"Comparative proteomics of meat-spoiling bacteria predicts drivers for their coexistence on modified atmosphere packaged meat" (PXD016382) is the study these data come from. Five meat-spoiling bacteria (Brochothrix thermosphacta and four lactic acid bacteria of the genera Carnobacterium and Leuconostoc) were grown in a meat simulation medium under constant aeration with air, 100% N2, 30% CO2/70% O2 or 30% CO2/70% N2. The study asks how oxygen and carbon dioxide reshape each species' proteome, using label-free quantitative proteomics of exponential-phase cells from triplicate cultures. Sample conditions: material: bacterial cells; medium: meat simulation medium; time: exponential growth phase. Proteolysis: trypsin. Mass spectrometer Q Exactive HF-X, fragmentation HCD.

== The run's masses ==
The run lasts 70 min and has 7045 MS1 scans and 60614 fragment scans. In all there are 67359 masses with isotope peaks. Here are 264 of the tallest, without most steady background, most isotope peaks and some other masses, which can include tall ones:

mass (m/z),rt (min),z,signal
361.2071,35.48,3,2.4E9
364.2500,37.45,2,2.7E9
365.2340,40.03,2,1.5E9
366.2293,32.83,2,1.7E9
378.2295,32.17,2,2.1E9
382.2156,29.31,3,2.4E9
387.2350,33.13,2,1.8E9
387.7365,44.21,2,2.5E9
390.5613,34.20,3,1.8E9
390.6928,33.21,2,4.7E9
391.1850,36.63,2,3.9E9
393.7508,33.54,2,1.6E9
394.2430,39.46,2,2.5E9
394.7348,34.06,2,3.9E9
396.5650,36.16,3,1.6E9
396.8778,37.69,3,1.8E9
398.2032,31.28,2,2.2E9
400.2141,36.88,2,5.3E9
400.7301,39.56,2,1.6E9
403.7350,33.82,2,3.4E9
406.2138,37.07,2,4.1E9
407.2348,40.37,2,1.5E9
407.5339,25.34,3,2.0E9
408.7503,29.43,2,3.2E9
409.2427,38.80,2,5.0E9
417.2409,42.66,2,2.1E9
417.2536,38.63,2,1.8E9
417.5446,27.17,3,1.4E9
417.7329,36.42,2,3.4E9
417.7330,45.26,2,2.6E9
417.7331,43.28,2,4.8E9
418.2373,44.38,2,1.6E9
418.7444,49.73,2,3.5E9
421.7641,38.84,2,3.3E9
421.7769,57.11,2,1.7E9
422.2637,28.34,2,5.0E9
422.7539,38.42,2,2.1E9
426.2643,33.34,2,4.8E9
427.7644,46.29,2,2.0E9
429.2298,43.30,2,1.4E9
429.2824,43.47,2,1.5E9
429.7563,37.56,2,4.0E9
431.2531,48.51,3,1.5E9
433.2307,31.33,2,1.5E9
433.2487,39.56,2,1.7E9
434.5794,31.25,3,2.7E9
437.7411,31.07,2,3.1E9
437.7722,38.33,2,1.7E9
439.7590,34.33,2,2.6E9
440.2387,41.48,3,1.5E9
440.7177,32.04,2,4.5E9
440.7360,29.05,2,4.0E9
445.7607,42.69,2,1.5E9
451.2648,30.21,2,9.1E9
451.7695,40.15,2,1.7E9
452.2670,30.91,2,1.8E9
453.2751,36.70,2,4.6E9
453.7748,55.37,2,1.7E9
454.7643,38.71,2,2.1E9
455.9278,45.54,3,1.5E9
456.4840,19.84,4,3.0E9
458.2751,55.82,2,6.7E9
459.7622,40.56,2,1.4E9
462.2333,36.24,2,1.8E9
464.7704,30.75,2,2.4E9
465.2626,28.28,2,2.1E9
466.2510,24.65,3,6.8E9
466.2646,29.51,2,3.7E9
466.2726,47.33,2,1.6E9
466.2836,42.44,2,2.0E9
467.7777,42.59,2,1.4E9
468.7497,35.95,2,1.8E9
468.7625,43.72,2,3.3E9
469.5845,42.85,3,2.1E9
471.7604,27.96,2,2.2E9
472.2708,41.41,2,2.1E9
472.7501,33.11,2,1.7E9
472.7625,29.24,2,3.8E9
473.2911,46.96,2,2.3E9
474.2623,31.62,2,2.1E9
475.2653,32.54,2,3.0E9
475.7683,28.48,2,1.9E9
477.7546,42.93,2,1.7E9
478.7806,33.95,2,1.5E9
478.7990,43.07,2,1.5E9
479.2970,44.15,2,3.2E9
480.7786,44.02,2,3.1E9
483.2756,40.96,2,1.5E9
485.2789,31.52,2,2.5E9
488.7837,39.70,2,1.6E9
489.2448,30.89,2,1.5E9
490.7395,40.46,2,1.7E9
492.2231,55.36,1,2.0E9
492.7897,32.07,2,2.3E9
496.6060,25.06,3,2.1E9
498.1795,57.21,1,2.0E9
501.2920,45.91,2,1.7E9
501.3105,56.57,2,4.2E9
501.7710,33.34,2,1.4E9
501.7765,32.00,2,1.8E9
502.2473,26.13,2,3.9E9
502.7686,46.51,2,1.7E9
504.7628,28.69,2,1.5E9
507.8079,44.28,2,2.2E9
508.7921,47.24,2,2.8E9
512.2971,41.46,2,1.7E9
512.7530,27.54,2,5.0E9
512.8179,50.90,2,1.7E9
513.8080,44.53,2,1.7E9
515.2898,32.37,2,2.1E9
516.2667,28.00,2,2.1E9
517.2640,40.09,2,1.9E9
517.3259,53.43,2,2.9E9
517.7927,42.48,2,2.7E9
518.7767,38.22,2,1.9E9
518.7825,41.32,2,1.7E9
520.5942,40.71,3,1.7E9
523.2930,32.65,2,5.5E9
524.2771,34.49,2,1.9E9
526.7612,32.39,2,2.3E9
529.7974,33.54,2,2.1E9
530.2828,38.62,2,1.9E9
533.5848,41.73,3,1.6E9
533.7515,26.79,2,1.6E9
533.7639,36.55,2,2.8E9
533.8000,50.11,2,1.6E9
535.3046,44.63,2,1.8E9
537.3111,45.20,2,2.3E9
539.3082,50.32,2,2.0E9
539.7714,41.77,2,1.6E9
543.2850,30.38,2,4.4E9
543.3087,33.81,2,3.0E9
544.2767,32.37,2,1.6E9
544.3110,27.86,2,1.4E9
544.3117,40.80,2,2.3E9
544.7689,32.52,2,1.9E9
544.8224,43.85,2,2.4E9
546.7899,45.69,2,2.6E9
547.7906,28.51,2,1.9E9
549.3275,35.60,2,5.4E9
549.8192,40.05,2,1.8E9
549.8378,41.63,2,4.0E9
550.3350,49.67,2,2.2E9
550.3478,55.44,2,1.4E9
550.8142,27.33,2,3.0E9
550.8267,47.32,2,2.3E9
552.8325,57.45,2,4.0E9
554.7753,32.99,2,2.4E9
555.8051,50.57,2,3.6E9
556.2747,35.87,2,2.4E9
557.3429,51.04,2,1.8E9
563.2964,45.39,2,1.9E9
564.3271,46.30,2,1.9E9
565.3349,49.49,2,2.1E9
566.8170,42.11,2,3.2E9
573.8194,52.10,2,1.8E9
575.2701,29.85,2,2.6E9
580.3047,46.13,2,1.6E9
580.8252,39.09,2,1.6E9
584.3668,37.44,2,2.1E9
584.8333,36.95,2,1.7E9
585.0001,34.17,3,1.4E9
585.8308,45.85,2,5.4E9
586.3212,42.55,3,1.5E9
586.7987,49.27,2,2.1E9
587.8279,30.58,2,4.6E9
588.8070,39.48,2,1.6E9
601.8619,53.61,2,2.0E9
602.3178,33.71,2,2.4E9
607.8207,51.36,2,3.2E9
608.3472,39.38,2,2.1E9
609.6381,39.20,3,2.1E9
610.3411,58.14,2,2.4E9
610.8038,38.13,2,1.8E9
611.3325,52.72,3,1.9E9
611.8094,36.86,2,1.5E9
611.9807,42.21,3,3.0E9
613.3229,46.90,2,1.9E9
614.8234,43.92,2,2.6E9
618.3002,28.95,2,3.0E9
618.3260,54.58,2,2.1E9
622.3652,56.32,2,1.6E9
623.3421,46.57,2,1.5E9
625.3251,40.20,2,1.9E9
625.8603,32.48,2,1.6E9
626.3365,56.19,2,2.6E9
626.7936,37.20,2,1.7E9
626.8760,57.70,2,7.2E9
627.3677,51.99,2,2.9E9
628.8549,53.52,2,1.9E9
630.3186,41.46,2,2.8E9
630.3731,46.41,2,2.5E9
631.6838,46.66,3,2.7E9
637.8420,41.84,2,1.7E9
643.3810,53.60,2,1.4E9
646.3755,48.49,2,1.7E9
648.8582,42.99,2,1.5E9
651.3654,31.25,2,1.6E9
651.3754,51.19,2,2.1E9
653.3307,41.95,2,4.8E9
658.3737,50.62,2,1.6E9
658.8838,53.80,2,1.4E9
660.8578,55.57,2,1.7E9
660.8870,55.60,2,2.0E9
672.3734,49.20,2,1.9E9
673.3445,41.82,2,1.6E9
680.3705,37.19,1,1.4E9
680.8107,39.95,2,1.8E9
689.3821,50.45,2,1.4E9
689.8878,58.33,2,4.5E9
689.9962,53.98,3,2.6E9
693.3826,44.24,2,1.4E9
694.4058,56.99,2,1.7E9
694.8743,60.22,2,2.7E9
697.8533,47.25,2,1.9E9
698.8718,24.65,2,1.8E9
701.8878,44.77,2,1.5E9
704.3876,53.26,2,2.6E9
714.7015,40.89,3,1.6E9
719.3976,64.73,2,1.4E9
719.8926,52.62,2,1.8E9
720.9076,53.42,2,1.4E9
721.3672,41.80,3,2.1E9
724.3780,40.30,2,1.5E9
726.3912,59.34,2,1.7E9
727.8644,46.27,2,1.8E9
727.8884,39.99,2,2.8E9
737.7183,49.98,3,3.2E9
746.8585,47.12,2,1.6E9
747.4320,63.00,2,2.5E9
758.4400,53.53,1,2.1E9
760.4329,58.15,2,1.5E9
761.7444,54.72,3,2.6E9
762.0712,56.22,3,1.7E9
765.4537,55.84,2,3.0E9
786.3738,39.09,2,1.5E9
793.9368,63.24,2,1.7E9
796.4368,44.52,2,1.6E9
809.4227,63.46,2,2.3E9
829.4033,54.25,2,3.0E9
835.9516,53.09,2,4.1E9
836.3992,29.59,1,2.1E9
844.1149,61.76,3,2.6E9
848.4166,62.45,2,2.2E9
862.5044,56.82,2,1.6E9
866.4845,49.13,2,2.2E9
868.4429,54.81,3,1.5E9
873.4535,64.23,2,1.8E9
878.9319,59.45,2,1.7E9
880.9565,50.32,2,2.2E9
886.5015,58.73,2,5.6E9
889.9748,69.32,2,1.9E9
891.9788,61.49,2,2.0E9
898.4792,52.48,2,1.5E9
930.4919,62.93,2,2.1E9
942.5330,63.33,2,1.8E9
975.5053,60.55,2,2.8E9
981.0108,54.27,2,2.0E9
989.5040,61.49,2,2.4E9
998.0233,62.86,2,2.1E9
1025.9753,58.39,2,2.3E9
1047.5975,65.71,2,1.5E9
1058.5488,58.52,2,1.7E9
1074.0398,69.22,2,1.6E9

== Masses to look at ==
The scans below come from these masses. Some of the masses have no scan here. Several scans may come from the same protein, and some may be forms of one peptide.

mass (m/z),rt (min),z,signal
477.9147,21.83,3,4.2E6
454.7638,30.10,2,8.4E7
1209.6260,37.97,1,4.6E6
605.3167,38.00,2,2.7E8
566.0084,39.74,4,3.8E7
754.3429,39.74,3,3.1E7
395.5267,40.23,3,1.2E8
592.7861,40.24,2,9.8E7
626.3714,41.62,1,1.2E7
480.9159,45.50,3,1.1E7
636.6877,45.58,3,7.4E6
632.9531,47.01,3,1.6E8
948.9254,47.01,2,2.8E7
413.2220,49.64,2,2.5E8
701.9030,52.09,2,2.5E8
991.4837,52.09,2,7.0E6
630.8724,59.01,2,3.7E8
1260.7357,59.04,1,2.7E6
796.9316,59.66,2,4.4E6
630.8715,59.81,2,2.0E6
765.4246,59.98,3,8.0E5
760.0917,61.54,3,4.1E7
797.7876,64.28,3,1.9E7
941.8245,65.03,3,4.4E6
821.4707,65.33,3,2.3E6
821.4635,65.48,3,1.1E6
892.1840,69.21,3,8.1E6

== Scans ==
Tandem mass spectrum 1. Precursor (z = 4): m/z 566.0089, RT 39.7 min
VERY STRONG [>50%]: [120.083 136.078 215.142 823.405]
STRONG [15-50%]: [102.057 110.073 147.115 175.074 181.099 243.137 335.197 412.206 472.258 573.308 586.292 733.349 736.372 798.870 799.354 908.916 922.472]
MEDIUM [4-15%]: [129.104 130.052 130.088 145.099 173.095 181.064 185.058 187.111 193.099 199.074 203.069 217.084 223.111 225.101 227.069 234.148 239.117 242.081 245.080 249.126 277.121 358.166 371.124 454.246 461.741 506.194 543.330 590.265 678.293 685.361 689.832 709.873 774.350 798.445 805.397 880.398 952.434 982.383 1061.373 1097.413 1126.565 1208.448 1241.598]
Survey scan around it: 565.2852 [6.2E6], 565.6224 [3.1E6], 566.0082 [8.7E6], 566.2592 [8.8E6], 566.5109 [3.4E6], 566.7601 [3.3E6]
Leading candidate: IEDSGYMSHDGFVSYTHTSK
Estimated confidence: 99%
Close rivals: none close
Explained peaks: 147.115 -> y1; 234.148 -> y2; 335.197 -> y3; 472.258 -> y4; 573.308 -> y5; 736.372 -> y6; 823.405 -> y7; 412.206 -> y7++; 922.472 -> y8; 461.741 -> y8++; 1126.565 -> y10; 1241.598 -> y11; 689.832 -> y12++; 733.349 -> y13++; 798.870 -> y14++; 880.398 -> y15++; 908.916 -> y16++; 952.434 -> y17++; 243.137 -> b2; 358.166 -> b3; 129.104 -> y1-H2O; 130.088 -> y1-NH3; 454.246 -> y4-H2O; 805.397 -> y7-H2O; 215.142 -> a2; 175.074 -> internal-DS-CO; 185.058 -> internal-DS-H2O; 187.111 -> internal-VS; 203.069 -> internal-DS; 217.084 -> internal-ED-CO; 225.101 -> internal-SH; 227.069 -> internal-ED-H2O; 239.117 -> internal-TH; 245.080 -> internal-ED; 102.057 -> imm(E); 110.073 -> imm(H); 120.083 -> imm(F); 136.078 -> imm(Y)

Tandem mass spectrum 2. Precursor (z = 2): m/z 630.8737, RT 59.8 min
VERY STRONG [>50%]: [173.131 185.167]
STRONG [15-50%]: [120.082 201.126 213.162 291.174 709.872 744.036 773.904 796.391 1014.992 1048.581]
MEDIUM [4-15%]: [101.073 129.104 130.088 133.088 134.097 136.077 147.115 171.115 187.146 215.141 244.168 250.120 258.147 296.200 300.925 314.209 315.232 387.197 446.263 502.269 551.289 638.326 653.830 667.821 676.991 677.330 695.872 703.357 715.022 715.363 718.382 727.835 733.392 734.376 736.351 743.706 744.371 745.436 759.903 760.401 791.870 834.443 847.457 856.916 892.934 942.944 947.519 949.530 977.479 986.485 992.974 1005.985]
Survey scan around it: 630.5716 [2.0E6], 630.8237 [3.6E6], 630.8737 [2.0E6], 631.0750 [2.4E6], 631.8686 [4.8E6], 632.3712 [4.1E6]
Leading candidate: IVTLTTWLEGK
Estimated confidence: 98%
Close rivals: none close
Explained peaks: 147.115 -> y1; 446.263 -> y4; 733.392 -> y6; 834.443 -> y7; 947.519 -> y8; 1048.581 -> y9; 213.162 -> b2; 314.209 -> b3; 129.104 -> y1-H2O; 130.088 -> y1-NH3; 296.200 -> b3-H2O; 185.167 -> a2; 502.269 -> internal-LTTW

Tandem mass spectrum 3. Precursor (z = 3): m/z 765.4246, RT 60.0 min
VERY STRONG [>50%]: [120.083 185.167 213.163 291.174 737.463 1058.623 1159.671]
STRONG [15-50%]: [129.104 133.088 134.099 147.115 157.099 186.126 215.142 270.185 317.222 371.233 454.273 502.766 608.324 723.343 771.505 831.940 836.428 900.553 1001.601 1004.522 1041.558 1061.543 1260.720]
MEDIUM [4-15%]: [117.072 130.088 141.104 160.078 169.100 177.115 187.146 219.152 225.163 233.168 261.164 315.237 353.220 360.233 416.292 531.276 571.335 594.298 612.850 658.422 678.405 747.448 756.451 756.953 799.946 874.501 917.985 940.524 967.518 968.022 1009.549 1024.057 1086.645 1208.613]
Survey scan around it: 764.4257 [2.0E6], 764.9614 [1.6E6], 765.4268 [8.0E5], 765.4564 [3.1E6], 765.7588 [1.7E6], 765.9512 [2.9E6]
Leading candidate: VLFSGKPPFLFGPALEVNSM(+15.99)K
Estimated confidence: 99%
Close rivals: none close
Explained peaks: 147.115 -> y1; 594.298 -> y5; 723.343 -> y6; 836.428 -> y7; 1004.522 -> y9; 502.766 -> y9++; 1061.543 -> y10; 531.276 -> y10++; 1208.613 -> y11; 831.940 -> y15++; 968.022 -> y18++; 1041.558 -> y19++; 213.163 -> b2; 360.233 -> b3; 1086.645 -> b10; 129.104 -> y1-H2O; 130.088 -> y1-NH3; 940.524 -> y9-CH4SO; 799.946 -> y15-CH4SO++; 1009.549 -> y19-CH4SO++; 185.167 -> a2; 120.083 -> imm(F)

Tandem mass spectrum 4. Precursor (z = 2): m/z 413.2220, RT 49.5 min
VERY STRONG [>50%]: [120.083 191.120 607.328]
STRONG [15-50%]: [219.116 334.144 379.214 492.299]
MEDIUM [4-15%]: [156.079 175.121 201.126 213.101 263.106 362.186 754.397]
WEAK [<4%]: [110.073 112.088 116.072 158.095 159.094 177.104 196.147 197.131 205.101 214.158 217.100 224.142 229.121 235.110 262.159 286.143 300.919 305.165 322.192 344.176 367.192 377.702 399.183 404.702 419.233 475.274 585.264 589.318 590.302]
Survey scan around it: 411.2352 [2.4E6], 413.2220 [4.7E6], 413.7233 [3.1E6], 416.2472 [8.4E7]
Leading candidate: AFDIGFR
Estimated confidence: 99%
Close rivals: none close
Explained peaks: 175.121 -> y1; 322.192 -> y2; 379.214 -> y3; 492.299 -> y4; 607.328 -> y5; 754.397 -> y6; 377.702 -> y6++; 219.116 -> b2; 334.144 -> b3; 158.095 -> y1-NH3; 305.165 -> y2-NH3; 362.186 -> y3-NH3; 475.274 -> y4-NH3; 589.318 -> y5-H2O; 590.302 -> y5-NH3; 191.120 -> a2; 177.104 -> internal-GF-CO; 201.126 -> internal-DI-CO; 205.101 -> internal-GF; 229.121 -> internal-DI; 235.110 -> internal-FD-CO; 263.106 -> internal-FD; 286.143 -> internal-DIG; 112.088 -> imm(R-NH3); 120.083 -> imm(F)

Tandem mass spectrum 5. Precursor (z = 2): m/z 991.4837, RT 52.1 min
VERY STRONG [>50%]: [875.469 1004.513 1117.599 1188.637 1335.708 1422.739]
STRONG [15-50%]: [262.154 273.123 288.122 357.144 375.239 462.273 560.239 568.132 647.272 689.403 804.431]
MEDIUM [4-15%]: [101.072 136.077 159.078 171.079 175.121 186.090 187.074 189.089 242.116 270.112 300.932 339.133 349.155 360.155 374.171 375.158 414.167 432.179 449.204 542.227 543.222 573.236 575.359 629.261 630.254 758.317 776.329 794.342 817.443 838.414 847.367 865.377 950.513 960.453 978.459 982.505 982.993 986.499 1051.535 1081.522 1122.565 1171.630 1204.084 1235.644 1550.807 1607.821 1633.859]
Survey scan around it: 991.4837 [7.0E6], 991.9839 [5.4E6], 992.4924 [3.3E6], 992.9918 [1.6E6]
Leading candidate: DATSGQSFALEADNLSISR
Estimated confidence: 90%
Close rivals: none close
Explained peaks: 175.121 -> y1; 262.154 -> y2; 375.239 -> y3; 462.273 -> y4; 575.359 -> y5; 689.403 -> y6; 804.431 -> y7; 875.469 -> y8; 1004.513 -> y9; 1117.599 -> y10; 1188.637 -> y11; 1335.708 -> y12; 1422.739 -> y13; 1550.807 -> y14; 1607.821 -> y15; 187.074 -> b2; 288.122 -> b3; 375.158 -> b4; 432.179 -> b5; 560.239 -> b6; 647.272 -> b7; 794.342 -> b8; 865.377 -> b9; 978.459 -> b10; 986.499 -> y9-H2O; 270.112 -> b3-H2O; 357.144 -> b4-H2O; 414.167 -> b5-H2O; 542.227 -> b6-H2O; 629.261 -> b7-H2O; 776.329 -> b8-H2O; 847.367 -> b9-H2O; 960.453 -> b10-H2O; 159.078 -> a2; 171.079 -> internal-TS-H2O; 186.090 -> internal-GQ; 189.089 -> internal-TS; 273.123 -> internal-SGQ; 360.155 -> internal-SGQS; 374.171 -> internal-TSGQ; 101.072 -> imm(Q)

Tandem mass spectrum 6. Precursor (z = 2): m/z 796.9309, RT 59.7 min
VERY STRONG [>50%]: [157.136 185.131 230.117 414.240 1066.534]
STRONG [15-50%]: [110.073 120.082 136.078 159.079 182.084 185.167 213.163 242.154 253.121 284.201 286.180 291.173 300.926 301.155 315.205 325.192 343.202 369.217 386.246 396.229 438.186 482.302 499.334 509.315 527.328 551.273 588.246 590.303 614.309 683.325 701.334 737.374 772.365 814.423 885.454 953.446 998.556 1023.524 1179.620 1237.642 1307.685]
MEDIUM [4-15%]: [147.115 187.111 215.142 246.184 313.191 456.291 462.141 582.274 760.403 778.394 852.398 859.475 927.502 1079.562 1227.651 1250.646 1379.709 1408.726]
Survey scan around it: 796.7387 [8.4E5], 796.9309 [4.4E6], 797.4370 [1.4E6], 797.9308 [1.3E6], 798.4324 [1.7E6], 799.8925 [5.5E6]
Leading candidate: ALTGAIITDFHSIAY
Estimated confidence: 99%
Close rivals: none close
Explained peaks: 182.084 -> y1; 253.121 -> y2; 590.303 -> y5; 737.374 -> y6; 852.398 -> y7; 953.446 -> y8; 1066.534 -> y9; 1179.620 -> y10; 1250.646 -> y11; 1307.685 -> y12; 1408.726 -> y13; 185.131 -> b2; 286.180 -> b3; 343.202 -> b4; 414.240 -> b5; 527.328 -> b6; 1227.651 -> b12; 325.192 -> b4-H2O; 396.229 -> b5-H2O; 509.315 -> b6-H2O; 157.136 -> a2; 315.205 -> a4; 386.246 -> a5; 499.334 -> a6; 159.079 -> internal-TG; 215.142 -> internal-LT; 230.117 -> internal-TGA; 242.154 -> internal-GAI; 110.073 -> imm(H); 120.082 -> imm(F); 136.078 -> imm(Y)

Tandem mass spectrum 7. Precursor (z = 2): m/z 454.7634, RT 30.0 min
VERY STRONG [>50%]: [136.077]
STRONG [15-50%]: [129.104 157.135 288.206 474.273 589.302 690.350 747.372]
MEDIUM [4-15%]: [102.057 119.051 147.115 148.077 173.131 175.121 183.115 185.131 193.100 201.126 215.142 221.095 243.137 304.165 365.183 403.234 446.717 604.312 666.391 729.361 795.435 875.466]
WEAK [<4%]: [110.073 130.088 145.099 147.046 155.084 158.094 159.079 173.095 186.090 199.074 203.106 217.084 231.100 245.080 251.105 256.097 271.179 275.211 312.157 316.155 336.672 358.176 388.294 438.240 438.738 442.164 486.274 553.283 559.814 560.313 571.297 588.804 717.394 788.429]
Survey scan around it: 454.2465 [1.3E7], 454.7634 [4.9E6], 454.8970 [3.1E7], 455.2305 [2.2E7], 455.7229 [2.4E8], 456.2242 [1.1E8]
Leading candidate: IEYDLKK
Estimated confidence: 95%
Close rivals: none close
Explained peaks: 147.115 -> y1; 275.211 -> y2; 388.294 -> y3; 666.391 -> y5; 795.435 -> y6; 243.137 -> b2; 129.104 -> y1-H2O; 130.088 -> y1-NH3; 215.142 -> a2; 102.057 -> imm(E); 136.077 -> imm(Y)
Apparently also in the isolation window: YGTDADLR/2 at m/z 455.72, with 175.121 -> y1; 221.095 -> b2; 288.206 -> y2; 403.234 -> y3; 474.273 -> y4; 589.302 -> y5; 690.350 -> y6; 747.372 -> y7

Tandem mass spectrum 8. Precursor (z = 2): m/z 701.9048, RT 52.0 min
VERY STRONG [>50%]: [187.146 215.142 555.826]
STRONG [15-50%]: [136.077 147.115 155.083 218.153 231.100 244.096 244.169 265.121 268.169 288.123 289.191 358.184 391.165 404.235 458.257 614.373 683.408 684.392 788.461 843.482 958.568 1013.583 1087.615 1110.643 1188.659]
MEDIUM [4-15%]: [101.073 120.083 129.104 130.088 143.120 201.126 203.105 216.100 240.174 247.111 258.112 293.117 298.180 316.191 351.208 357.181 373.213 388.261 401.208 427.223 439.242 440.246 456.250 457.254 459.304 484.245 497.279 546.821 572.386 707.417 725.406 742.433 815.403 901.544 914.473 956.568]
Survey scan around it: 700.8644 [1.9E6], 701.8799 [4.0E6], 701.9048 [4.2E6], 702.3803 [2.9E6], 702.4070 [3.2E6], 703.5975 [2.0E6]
Leading candidate: TLTEGISELAVAAK
Estimated confidence: 99%
Close rivals: none close
Explained peaks: 147.115 -> y1; 218.153 -> y2; 289.191 -> y3; 388.261 -> y4; 572.386 -> y6; 788.461 -> y8; 901.544 -> y9; 958.568 -> y10; 1087.615 -> y11; 1188.659 -> y12; 215.142 -> b2; 316.191 -> b3; 129.104 -> y1-H2O; 130.088 -> y1-NH3; 201.126 -> y2-NH3; 298.180 -> b3-H2O; 427.223 -> b4-H2O; 484.245 -> b5-H2O; 187.146 -> a2; 203.105 -> internal-TE-CO; 231.100 -> internal-TE; 288.123 -> internal-TEG; 401.208 -> internal-LTEG

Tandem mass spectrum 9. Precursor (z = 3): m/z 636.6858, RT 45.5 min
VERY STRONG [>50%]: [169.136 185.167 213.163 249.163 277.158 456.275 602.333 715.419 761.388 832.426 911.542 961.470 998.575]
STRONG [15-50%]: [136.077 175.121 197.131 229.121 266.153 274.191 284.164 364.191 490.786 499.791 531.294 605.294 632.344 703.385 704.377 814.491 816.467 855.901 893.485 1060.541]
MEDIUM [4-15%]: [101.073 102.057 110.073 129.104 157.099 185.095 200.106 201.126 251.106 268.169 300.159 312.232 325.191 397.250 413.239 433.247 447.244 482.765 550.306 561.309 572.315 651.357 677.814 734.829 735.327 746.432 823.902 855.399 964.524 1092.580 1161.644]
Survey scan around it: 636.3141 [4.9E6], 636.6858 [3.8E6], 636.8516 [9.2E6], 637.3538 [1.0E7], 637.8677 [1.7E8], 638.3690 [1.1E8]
Leading candidate: EIHAVTLEAQLAAQSQAK
Estimated confidence: 90%
Close rivals: none close
Explained peaks: 433.247 -> y4; 561.309 -> y5; 632.344 -> y6; 703.385 -> y7; 816.467 -> y8; 550.306 -> b5; 651.357 -> b6; 893.485 -> b8; 447.244 -> b8++; 964.524 -> b9; 482.765 -> b9++; 1092.580 -> b10; 129.104 -> y1-H2O; 201.126 -> y2-NH3; 746.432 -> b7-H2O; 102.057 -> a1; 101.073 -> imm(Q); 110.073 -> imm(H)
Apparently also in the isolation window: VLVEAGVSEDVR/2 at m/z 636.85, with 175.121 -> y1; 213.163 -> b2; 274.191 -> y2; 312.232 -> b3; 605.294 -> y5; 761.388 -> y7; 832.426 -> y8; 961.470 -> y9; 1060.541 -> y10

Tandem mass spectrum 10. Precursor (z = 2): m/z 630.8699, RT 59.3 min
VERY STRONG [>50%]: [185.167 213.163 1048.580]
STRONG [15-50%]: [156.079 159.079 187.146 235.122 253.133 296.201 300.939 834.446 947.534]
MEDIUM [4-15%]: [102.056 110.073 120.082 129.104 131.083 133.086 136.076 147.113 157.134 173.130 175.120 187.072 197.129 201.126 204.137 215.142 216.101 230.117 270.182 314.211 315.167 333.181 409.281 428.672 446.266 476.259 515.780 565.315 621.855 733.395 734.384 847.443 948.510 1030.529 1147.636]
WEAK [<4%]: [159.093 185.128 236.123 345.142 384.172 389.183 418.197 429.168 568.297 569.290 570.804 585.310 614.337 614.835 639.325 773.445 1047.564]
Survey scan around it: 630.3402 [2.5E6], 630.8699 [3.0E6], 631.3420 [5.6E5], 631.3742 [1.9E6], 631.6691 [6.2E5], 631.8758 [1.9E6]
Same precursor as scan 2. Recurring here: that scan's b2, b3, y1, y4, y6, y7, y8 and y9.
Leading candidate: IVTLTTWLEGK
Estimated confidence: 99%
Close rivals: none close
Explained peaks: 147.113 -> y1; 204.137 -> y2; 333.181 -> y3; 446.266 -> y4; 733.395 -> y6; 834.446 -> y7; 947.534 -> y8; 1048.580 -> y9; 213.163 -> b2; 314.211 -> b3; 129.104 -> y1-H2O; 315.167 -> y3-H2O; 614.337 -> y5-H2O; 296.201 -> b3-H2O; 185.167 -> a2; 159.079 -> internal-EG-CO; 173.130 -> internal-VT-CO; 187.072 -> internal-EG; 187.146 -> internal-TL-CO; 197.129 -> internal-TL-H2O; 201.126 -> internal-VT; 215.142 -> internal-TL; 102.056 -> imm(E); 159.093 -> imm(W)

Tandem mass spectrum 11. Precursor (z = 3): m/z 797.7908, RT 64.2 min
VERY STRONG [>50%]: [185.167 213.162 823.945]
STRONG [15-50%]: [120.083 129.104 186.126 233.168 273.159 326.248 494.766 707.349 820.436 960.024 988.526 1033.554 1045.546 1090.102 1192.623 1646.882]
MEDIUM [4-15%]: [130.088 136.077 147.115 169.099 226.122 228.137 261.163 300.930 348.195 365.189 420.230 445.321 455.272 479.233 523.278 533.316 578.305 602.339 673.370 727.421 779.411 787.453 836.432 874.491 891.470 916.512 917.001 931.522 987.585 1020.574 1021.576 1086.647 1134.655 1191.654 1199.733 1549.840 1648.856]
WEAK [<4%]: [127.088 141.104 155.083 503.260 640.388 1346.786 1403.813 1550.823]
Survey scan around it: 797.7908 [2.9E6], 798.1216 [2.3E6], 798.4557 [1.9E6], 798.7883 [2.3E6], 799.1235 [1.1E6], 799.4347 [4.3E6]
Relative to scan 3, the neutral mass is about 97.10 Da heavier. Shared peaks include scan 3's y1. Shifted by that mass, divided by the ion's charge: that scan's y6 to 820.436 (y7 here), y19++ to 1090.102 (y20++ here).
Leading candidate: LVLFSGKPPFLFGPALEVNSMK
Estimated confidence: 99%
Close rivals: none close
Explained peaks: 147.115 -> y1; 365.189 -> y3; 479.233 -> y4; 578.305 -> y5; 707.349 -> y6; 820.436 -> y7; 891.470 -> y8; 988.526 -> y9; 494.766 -> y9++; 1045.546 -> y10; 523.278 -> y10++; 1192.623 -> y11; 1549.840 -> y14; 1646.882 -> y15; 823.945 -> y15++; 916.512 -> y17++; 960.024 -> y18++; 1033.554 -> y19++; 1090.102 -> y20++; 213.162 -> b2; 326.248 -> b3; 1086.647 -> b10; 1199.733 -> b11; 1403.813 -> b13; 129.104 -> y1-H2O; 130.088 -> y1-NH3; 185.167 -> a2; 127.088 -> internal-GP-CO; 141.104 -> internal-PA-CO; 155.083 -> internal-GP; 169.099 -> internal-PA; 186.126 -> internal-GK; 226.122 -> internal-GPA; 233.168 -> internal-LF-CO; 261.163 -> internal-LF; 273.159 -> internal-SGK; 348.195 -> internal-LFS; 420.230 -> internal-FSGK; 455.272 -> internal-PPFL; 602.339 -> internal-PPFLF; 120.083 -> imm(F)

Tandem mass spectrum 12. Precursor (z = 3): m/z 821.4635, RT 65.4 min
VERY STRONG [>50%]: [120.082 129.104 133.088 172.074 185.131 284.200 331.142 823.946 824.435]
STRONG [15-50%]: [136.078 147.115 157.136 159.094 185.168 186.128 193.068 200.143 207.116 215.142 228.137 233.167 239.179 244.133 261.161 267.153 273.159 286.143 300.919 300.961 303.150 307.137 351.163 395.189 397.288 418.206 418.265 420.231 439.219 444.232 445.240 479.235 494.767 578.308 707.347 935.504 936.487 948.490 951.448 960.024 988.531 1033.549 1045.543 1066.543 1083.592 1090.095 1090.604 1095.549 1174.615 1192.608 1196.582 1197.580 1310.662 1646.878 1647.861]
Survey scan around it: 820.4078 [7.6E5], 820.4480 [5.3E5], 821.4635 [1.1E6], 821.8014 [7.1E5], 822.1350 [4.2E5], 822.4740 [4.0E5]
Compared with scan 11, the neutral mass is about 71.02 Da heavier. Shared peaks include scan 11's y9++, y10, y11, y15, y15++, y18++, y19++ and y20++.
Leading candidate: ALVLFSGKPPFLFGPALEVNSMK
Estimated confidence: 99%
Close rivals: none close
Explained peaks: 147.115 -> y1; 479.235 -> y4; 578.308 -> y5; 707.347 -> y6; 988.531 -> y9; 494.767 -> y9++; 1045.543 -> y10; 1192.608 -> y11; 1646.878 -> y15; 823.946 -> y15++; 960.024 -> y18++; 1033.549 -> y19++; 1090.095 -> y20++; 185.131 -> b2; 284.200 -> b3; 397.288 -> b4; 129.104 -> y1-H2O; 1174.615 -> y11-H2O; 157.136 -> a2; 273.159 -> internal-SGK; 420.231 -> internal-FSGK; 120.082 -> imm(F); 1090.604 -> y20++ 13C

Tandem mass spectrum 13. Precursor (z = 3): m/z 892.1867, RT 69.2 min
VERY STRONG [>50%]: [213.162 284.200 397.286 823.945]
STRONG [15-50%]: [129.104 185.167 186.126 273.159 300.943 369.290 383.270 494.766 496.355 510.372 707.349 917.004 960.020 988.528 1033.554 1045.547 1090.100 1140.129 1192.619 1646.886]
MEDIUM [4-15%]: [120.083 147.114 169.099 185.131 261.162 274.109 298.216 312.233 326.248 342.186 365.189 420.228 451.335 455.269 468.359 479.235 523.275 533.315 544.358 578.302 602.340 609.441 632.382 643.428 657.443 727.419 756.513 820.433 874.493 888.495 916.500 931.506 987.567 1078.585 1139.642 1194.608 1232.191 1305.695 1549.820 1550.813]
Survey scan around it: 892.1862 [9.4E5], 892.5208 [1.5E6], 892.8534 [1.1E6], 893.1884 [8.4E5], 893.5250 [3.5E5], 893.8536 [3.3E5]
Against scan 12, this peptide measures about 212.17 Da heavier. Recurring here: that scan's y9++, y10, y11, y15, y15++, y18++, y19++ and y20++.
Leading candidate: VLALVLFSGKPPFLFGPALEVNSMK
Estimated confidence: 99%
Close rivals: none close
Explained peaks: 147.114 -> y1; 365.189 -> y3; 479.235 -> y4; 578.302 -> y5; 707.349 -> y6; 820.433 -> y7; 988.528 -> y9; 494.766 -> y9++; 1045.547 -> y10; 523.275 -> y10++; 1192.619 -> y11; 1305.695 -> y12; 1549.820 -> y14; 1646.886 -> y15; 823.945 -> y15++; 916.500 -> y17++; 960.020 -> y18++; 1033.554 -> y19++; 1090.100 -> y20++; 1139.642 -> y21++; 213.162 -> b2; 284.200 -> b3; 397.286 -> b4; 496.355 -> b5; 609.441 -> b6; 756.513 -> b7; 129.104 -> y1-H2O; 185.167 -> a2; 369.290 -> a4; 468.359 -> a5; 169.099 -> internal-PA; 185.131 -> internal-LA; 186.126 -> internal-GK; 261.162 -> internal-LF; 273.159 -> internal-SGK; 298.216 -> internal-LAL; 326.248 -> internal-LVL; 342.186 -> internal-PPF; 420.228 -> internal-FSGK; 455.269 -> internal-PPFL; 602.340 -> internal-PPFLF; 120.083 -> imm(F); 917.004 -> y17++ 13C; 1550.813 -> y14 13C

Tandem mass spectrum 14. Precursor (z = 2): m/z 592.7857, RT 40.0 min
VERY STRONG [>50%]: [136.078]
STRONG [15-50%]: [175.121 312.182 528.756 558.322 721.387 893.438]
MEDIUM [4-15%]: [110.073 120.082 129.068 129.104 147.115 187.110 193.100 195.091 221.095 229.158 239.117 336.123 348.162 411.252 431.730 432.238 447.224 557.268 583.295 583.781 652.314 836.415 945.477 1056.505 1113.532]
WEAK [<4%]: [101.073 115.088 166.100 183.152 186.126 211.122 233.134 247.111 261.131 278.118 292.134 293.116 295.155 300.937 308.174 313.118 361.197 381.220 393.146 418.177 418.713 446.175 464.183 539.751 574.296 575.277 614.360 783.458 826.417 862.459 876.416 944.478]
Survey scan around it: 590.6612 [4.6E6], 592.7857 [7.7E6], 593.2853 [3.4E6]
Leading candidate: AGYGDYFVHR
Estimated confidence: 99%
Close rivals: none close
Explained peaks: 175.121 -> y1; 312.182 -> y2; 411.252 -> y3; 558.322 -> y4; 721.387 -> y5; 361.197 -> y5++; 836.415 -> y6; 418.713 -> y6++; 893.438 -> y7; 447.224 -> y7++; 1056.505 -> y8; 528.756 -> y8++; 1113.532 -> y9; 557.268 -> y9++; 129.068 -> b2; 292.134 -> b3; 464.183 -> b5; 295.155 -> y2-NH3; 876.416 -> y7-NH3; 446.175 -> b5-H2O; 101.073 -> a2; 583.781 -> precursor-H2O++; 193.100 -> internal-GY-CO; 221.095 -> internal-GY; 278.118 -> internal-GYG; 336.123 -> internal-YGD; 393.146 -> internal-GYGD; 110.073 -> imm(H); 120.082 -> imm(F); 136.078 -> imm(Y)

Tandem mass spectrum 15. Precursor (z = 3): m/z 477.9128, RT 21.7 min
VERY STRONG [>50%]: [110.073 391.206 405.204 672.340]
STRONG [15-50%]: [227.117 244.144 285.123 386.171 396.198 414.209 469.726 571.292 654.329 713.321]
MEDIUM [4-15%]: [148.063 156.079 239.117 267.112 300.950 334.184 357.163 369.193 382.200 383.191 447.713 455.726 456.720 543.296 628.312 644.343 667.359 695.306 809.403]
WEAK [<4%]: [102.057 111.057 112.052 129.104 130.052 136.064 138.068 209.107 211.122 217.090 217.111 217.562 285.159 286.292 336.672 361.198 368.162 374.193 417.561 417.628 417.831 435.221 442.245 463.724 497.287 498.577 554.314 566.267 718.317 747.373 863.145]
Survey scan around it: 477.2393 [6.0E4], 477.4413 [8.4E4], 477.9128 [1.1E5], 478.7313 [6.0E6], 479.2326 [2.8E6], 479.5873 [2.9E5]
Leading candidate: no confident match

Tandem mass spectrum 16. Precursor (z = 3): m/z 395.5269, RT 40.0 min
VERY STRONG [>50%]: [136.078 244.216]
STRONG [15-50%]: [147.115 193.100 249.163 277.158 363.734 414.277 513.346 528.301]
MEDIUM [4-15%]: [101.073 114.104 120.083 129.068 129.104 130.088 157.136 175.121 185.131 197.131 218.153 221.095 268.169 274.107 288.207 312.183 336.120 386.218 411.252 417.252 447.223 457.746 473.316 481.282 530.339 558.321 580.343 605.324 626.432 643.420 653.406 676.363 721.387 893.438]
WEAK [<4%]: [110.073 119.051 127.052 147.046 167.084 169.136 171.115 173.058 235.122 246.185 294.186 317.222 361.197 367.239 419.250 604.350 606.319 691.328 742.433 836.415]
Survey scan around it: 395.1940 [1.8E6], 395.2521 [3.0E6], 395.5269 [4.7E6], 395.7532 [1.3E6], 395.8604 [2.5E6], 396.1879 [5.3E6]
The same neutral mass as scan 14, at another charge and at about the same time. The peaks in common include that scan's y2, y3, y4, y5, y5++, y6, y7 and y7++.
Leading candidate: AGYGDYFVHR
Estimated confidence: 99%
Close rivals: none close
Explained peaks: 175.121 -> y1; 312.183 -> y2; 411.252 -> y3; 558.321 -> y4; 721.387 -> y5; 361.197 -> y5++; 836.415 -> y6; 893.438 -> y7; 447.223 -> y7++; 129.068 -> b2; 101.073 -> a2; 336.120 -> internal-YGD; 110.073 -> imm(H); 120.083 -> imm(F); 136.078 -> imm(Y)

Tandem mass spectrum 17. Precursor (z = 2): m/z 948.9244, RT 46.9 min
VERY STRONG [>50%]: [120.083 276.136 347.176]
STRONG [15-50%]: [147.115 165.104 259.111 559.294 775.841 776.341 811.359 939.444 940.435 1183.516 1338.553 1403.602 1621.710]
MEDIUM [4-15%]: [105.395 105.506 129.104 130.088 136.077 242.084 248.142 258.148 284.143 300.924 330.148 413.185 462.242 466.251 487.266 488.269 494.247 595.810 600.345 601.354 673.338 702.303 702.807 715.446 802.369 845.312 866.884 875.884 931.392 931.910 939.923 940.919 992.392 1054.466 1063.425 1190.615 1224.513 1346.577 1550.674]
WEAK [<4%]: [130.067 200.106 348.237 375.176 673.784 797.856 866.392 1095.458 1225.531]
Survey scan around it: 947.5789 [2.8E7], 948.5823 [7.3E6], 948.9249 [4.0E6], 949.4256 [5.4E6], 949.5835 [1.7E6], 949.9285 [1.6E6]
Leading candidate: FQAFGYEDHENPWEK
Estimated confidence: 99%
Close rivals: none close
Explained peaks: 147.115 -> y1; 462.242 -> y3; 559.294 -> y4; 673.338 -> y5; 939.444 -> y7; 1054.466 -> y8; 1183.516 -> y9; 1346.577 -> y10; 1403.602 -> y11; 702.303 -> y11++; 1550.674 -> y12; 775.841 -> y12++; 1621.710 -> y13; 811.359 -> y13++; 276.136 -> b2; 347.176 -> b3; 494.247 -> b4; 1095.458 -> b9; 1224.513 -> b10; 1338.553 -> b11; 129.104 -> y1-H2O; 130.088 -> y1-NH3; 258.148 -> y2-H2O; 866.392 -> y14-H2O++; 866.884 -> y14-NH3++; 259.111 -> b2-NH3; 330.148 -> b3-NH3; 248.142 -> a2; 466.251 -> a4; 939.923 -> precursor-H2O++; 200.106 -> internal-QA; 284.143 -> internal-PW; 413.185 -> internal-PWE; 120.083 -> imm(F); 136.077 -> imm(Y); 702.807 -> y11++ 13C; 776.341 -> y12++ 13C

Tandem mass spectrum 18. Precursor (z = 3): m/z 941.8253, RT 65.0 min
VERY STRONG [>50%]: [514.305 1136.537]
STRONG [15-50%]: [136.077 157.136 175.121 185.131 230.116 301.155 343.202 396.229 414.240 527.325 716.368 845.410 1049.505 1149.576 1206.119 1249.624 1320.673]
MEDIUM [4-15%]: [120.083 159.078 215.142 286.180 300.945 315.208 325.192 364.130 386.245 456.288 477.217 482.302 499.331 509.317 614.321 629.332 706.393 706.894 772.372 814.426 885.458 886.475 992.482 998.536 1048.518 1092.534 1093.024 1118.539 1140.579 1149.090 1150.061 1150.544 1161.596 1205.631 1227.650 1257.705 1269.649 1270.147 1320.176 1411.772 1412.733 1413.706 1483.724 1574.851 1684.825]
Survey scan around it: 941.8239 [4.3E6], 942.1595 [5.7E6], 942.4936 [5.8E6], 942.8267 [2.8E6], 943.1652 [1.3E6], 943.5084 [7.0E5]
Against scan 6, the neutral mass is about 1230.61 Da heavier. Shared peaks include that scan's b2, b3, b4, b5, b6 and b12. Moved by the same mass: that scan's y2 to 1483.724 (y13 here).
Leading candidate: ALTGAIITDFHSIAYLSGFESDPIER
Estimated confidence: 99%
Close rivals: none close
Explained peaks: 175.121 -> y1; 514.305 -> y4; 629.332 -> y5; 716.368 -> y6; 845.410 -> y7; 992.482 -> y8; 1049.505 -> y9; 1136.537 -> y10; 1249.624 -> y11; 1483.724 -> y13; 1092.534 -> y19++; 1269.649 -> y23++; 1320.176 -> y24++; 185.131 -> b2; 286.180 -> b3; 343.202 -> b4; 414.240 -> b5; 527.325 -> b6; 1227.650 -> b12; 1411.772 -> b14; 706.393 -> b14++; 1574.851 -> b15; 325.192 -> b4-H2O; 396.229 -> b5-H2O; 509.317 -> b6-H2O; 157.136 -> a2; 315.208 -> a4; 386.245 -> a5; 499.331 -> a6; 159.078 -> internal-TG; 215.142 -> internal-LT; 230.116 -> internal-TGA; 120.083 -> imm(F); 136.077 -> imm(Y); 706.894 -> b14++ 13C; 1270.147 -> y23++ 13C; 1320.673 -> y24++ 13C

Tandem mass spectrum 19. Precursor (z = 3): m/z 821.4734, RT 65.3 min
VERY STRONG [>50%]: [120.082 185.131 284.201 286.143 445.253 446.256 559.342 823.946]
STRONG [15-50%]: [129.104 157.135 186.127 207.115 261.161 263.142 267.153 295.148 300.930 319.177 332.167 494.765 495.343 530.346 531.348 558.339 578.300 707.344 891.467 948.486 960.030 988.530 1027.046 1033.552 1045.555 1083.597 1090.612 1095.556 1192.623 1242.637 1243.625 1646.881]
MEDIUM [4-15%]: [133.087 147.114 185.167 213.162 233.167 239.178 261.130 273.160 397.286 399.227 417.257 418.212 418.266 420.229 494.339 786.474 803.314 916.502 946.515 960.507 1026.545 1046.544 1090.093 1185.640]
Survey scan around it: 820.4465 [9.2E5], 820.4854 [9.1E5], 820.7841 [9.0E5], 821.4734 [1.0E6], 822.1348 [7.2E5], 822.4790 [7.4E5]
The same precursor as scan 12 and at about the same time. The peaks in common include scan 12's y9++, y10, y11, y15, y15++, y18++, y19++ and y20++.
Leading candidate: ALVLFSGKPPFLFGPALEVNSMK
Estimated confidence: 90%
Close rivals: none close
Explained peaks: 147.114 -> y1; 578.300 -> y5; 707.344 -> y6; 891.467 -> y8; 988.530 -> y9; 494.765 -> y9++; 1045.555 -> y10; 1192.623 -> y11; 1646.881 -> y15; 823.946 -> y15++; 916.502 -> y17++; 960.030 -> y18++; 1033.552 -> y19++; 1090.093 -> y20++; 185.131 -> b2; 284.201 -> b3; 397.286 -> b4; 786.474 -> b15++; 129.104 -> y1-H2O; 261.130 -> y2-NH3; 157.135 -> a2; 273.160 -> internal-SGK; 420.229 -> internal-FSGK; 120.082 -> imm(F)

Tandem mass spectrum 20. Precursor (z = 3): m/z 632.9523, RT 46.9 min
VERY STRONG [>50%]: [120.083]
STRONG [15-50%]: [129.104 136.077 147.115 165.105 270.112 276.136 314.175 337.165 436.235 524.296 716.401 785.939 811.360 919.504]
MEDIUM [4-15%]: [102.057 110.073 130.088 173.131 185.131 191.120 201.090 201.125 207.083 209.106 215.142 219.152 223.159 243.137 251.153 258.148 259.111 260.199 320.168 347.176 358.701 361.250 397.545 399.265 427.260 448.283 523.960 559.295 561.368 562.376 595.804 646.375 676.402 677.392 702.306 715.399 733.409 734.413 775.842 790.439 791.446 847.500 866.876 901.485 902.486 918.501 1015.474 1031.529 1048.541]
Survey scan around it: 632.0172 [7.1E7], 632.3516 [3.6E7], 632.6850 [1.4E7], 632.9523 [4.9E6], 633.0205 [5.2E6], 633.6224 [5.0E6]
Same neutral mass as scan 17, at another charge and at about the same time. The peaks in common include that scan's b2, b3, y1, y4, y11++, y12++ and y13++.
Leading candidate: FQAFGYEDHENPWEK
Estimated confidence: 90%
Close rivals: none close
Explained peaks: 147.115 -> y1; 559.295 -> y4; 702.306 -> y11++; 775.842 -> y12++; 811.360 -> y13++; 276.136 -> b2; 347.176 -> b3; 129.104 -> y1-H2O; 130.088 -> y1-NH3; 258.148 -> y2-H2O; 866.876 -> y14-NH3++; 259.111 -> b2-NH3; 102.057 -> imm(E); 110.073 -> imm(H); 120.083 -> imm(F); 136.077 -> imm(Y)
Apparently also in the isolation window: AHQVPLSLEQNDLSTLK/3 at m/z 631.68, with 209.106 -> b2; 260.199 -> y2; 337.165 -> b3; 361.250 -> y3; 436.235 -> b4; 448.283 -> y4; 561.368 -> y5; 646.375 -> b6; 733.409 -> b7; 790.439 -> y7; 918.501 -> y8

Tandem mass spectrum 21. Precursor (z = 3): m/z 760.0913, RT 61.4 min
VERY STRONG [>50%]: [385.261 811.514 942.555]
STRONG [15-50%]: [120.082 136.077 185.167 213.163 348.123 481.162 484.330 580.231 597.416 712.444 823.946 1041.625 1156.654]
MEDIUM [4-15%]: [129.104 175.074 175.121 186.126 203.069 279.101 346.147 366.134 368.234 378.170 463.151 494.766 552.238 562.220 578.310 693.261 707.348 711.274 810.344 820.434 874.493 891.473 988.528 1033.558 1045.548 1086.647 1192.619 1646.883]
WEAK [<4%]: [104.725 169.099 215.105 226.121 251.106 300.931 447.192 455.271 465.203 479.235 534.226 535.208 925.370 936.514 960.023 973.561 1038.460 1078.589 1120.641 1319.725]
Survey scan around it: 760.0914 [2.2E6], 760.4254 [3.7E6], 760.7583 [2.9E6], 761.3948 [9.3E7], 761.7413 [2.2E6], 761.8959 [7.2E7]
Compared with scan 3, the neutral mass is about 16.00 Da lighter. Shared peaks include scan 3's b2 and b10. Shifted by that mass, divided by the ion's charge: that scan's y6 to 707.348, y7 to 820.434, y9 to 988.528, y9++ to 494.766, y10 to 1045.548.
Leading candidate: VLFSGKPPFLFGPALEVNSMK
Estimated confidence: 99%
Close rivals: none close
Explained peaks: 479.235 -> y4; 707.348 -> y6; 820.434 -> y7; 891.473 -> y8; 988.528 -> y9; 494.766 -> y9++; 1045.548 -> y10; 1192.619 -> y11; 1646.883 -> y15; 823.946 -> y15++; 960.023 -> y18++; 1033.558 -> y19++; 213.163 -> b2; 973.561 -> b9; 1086.647 -> b10; 129.104 -> y1-H2O; 185.167 -> a2; 226.121 -> internal-GPA; 455.271 -> internal-PPFL; 120.082 -> imm(F)

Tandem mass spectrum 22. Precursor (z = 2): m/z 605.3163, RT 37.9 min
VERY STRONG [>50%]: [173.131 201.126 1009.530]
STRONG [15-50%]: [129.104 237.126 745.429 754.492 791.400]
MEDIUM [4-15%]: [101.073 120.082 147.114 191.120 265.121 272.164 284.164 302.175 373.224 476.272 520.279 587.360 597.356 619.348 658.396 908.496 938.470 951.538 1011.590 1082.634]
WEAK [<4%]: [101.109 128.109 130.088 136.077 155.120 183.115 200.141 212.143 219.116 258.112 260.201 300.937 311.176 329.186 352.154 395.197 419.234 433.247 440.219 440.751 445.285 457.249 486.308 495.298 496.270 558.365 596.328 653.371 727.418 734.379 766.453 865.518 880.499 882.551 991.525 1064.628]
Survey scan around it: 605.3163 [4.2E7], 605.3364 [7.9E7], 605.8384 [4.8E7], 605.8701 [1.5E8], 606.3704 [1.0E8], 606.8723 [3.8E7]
Leading candidate: TVAFGDVSSQAK
Estimated confidence: 99%
Close rivals: none close
Explained peaks: 147.114 -> y1; 433.247 -> y4; 520.279 -> y5; 619.348 -> y6; 734.379 -> y7; 791.400 -> y8; 938.470 -> y9; 201.126 -> b2; 272.164 -> b3; 419.234 -> b4; 129.104 -> y1-H2O; 130.088 -> y1-NH3; 329.186 -> y3-NH3; 183.115 -> b2-H2O; 173.131 -> a2; 191.120 -> internal-AF-CO; 219.116 -> internal-AF; 101.073 -> imm(Q); 101.109 -> imm(K); 120.082 -> imm(F)
Apparently also in the isolation window: KAEQPVLNALK/2 at m/z 605.87, with 200.141 -> b2; 260.201 -> y2; 445.285 -> y4; 457.249 -> b4; 558.365 -> y5; 653.371 -> b6; 754.492 -> y7; 766.453 -> b7; 880.499 -> b8; 882.551 -> y8; 951.538 -> b9; 1011.590 -> y9; 1064.628 -> b10; 1082.634 -> y10

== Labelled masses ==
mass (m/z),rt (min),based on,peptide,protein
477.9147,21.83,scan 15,unassigned,-
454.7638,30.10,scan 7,IEYDLKK,Aminopeptidase P family protein (A0A9Q3SY48)
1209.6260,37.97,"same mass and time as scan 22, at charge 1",TVAFGDVSSQAK,Aminopeptidase P family protein (A0A9Q3SY48)
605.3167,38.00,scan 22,TVAFGDVSSQAK,Aminopeptidase P family protein (A0A9Q3SY48)
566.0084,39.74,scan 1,IEDSGYMSHDGFVSYTHTSK,a variant or close relative of Aminopeptidase P family protein (A0A9Q3SY48)
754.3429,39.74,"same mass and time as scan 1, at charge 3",IEDSGYMSHDGFVSYTHTSK,a variant or close relative of Aminopeptidase P family protein (A0A9Q3SY48)
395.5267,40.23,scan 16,AGYGDYFVHR,Aminopeptidase P family protein (A0A9Q3SY48)
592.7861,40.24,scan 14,AGYGDYFVHR,Aminopeptidase P family protein (A0A9Q3SY48)
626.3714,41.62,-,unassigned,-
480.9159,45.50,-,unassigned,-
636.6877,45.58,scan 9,EIHAVTLEAQLAAQSQAK,Aminopeptidase P family protein (A0A9Q3SY48)
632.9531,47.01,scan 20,FQAFGYEDHENPWEK,Aminopeptidase P family protein (A0A9Q3SY48)
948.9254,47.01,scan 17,FQAFGYEDHENPWEK,Aminopeptidase P family protein (A0A9Q3SY48)
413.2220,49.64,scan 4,AFDIGFR,Aminopeptidase P family protein (A0A9Q3SY48)
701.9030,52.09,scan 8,TLTEGISELAVAAK,Aminopeptidase P family protein (A0A9Q3SY48)
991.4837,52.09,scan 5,DATSGQSFALEADNLSISR,Aminopeptidase P family protein (A0A9Q3SY48)
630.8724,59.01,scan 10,IVTLTTWLEGK,Aminopeptidase P family protein (A0A9Q3SY48)
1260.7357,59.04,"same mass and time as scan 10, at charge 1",IVTLTTWLEGK,Aminopeptidase P family protein (A0A9Q3SY48)
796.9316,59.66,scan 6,ALTGAIITDFHSIAY,Aminopeptidase P family protein (A0A9Q3SY48)
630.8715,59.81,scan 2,IVTLTTWLEGK,Aminopeptidase P family protein (A0A9Q3SY48)
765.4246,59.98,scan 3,VLFSGKPPFLFGPALEVNSM(+15.99)K,Aminopeptidase P family protein (A0A9Q3SY48)
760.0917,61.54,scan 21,VLFSGKPPFLFGPALEVNSMK,Aminopeptidase P family protein (A0A9Q3SY48)
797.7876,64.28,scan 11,LVLFSGKPPFLFGPALEVNSMK,Aminopeptidase P family protein (A0A9Q3SY48)
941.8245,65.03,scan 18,ALTGAIITDFHSIAYLSGFESDPIER,Aminopeptidase P family protein (A0A9Q3SY48)
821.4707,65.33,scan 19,ALVLFSGKPPFLFGPALEVNSMK,Aminopeptidase P family protein (A0A9Q3SY48)
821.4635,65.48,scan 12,ALVLFSGKPPFLFGPALEVNSMK,Aminopeptidase P family protein (A0A9Q3SY48)
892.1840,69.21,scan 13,VLALVLFSGKPPFLFGPALEVNSMK,Aminopeptidase P family protein (A0A9Q3SY48)

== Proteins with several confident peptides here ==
- Scans 1, 2, 3, 4, 5, 6, 7, 8, 9, 10, 11, 12, 13, 14, 16, 17, 18, 19, 20, 21 and 22: 16 peptides of Aminopeptidase P family protein (KIJ12_03390, A0A9Q3SY48) or of its close relatives.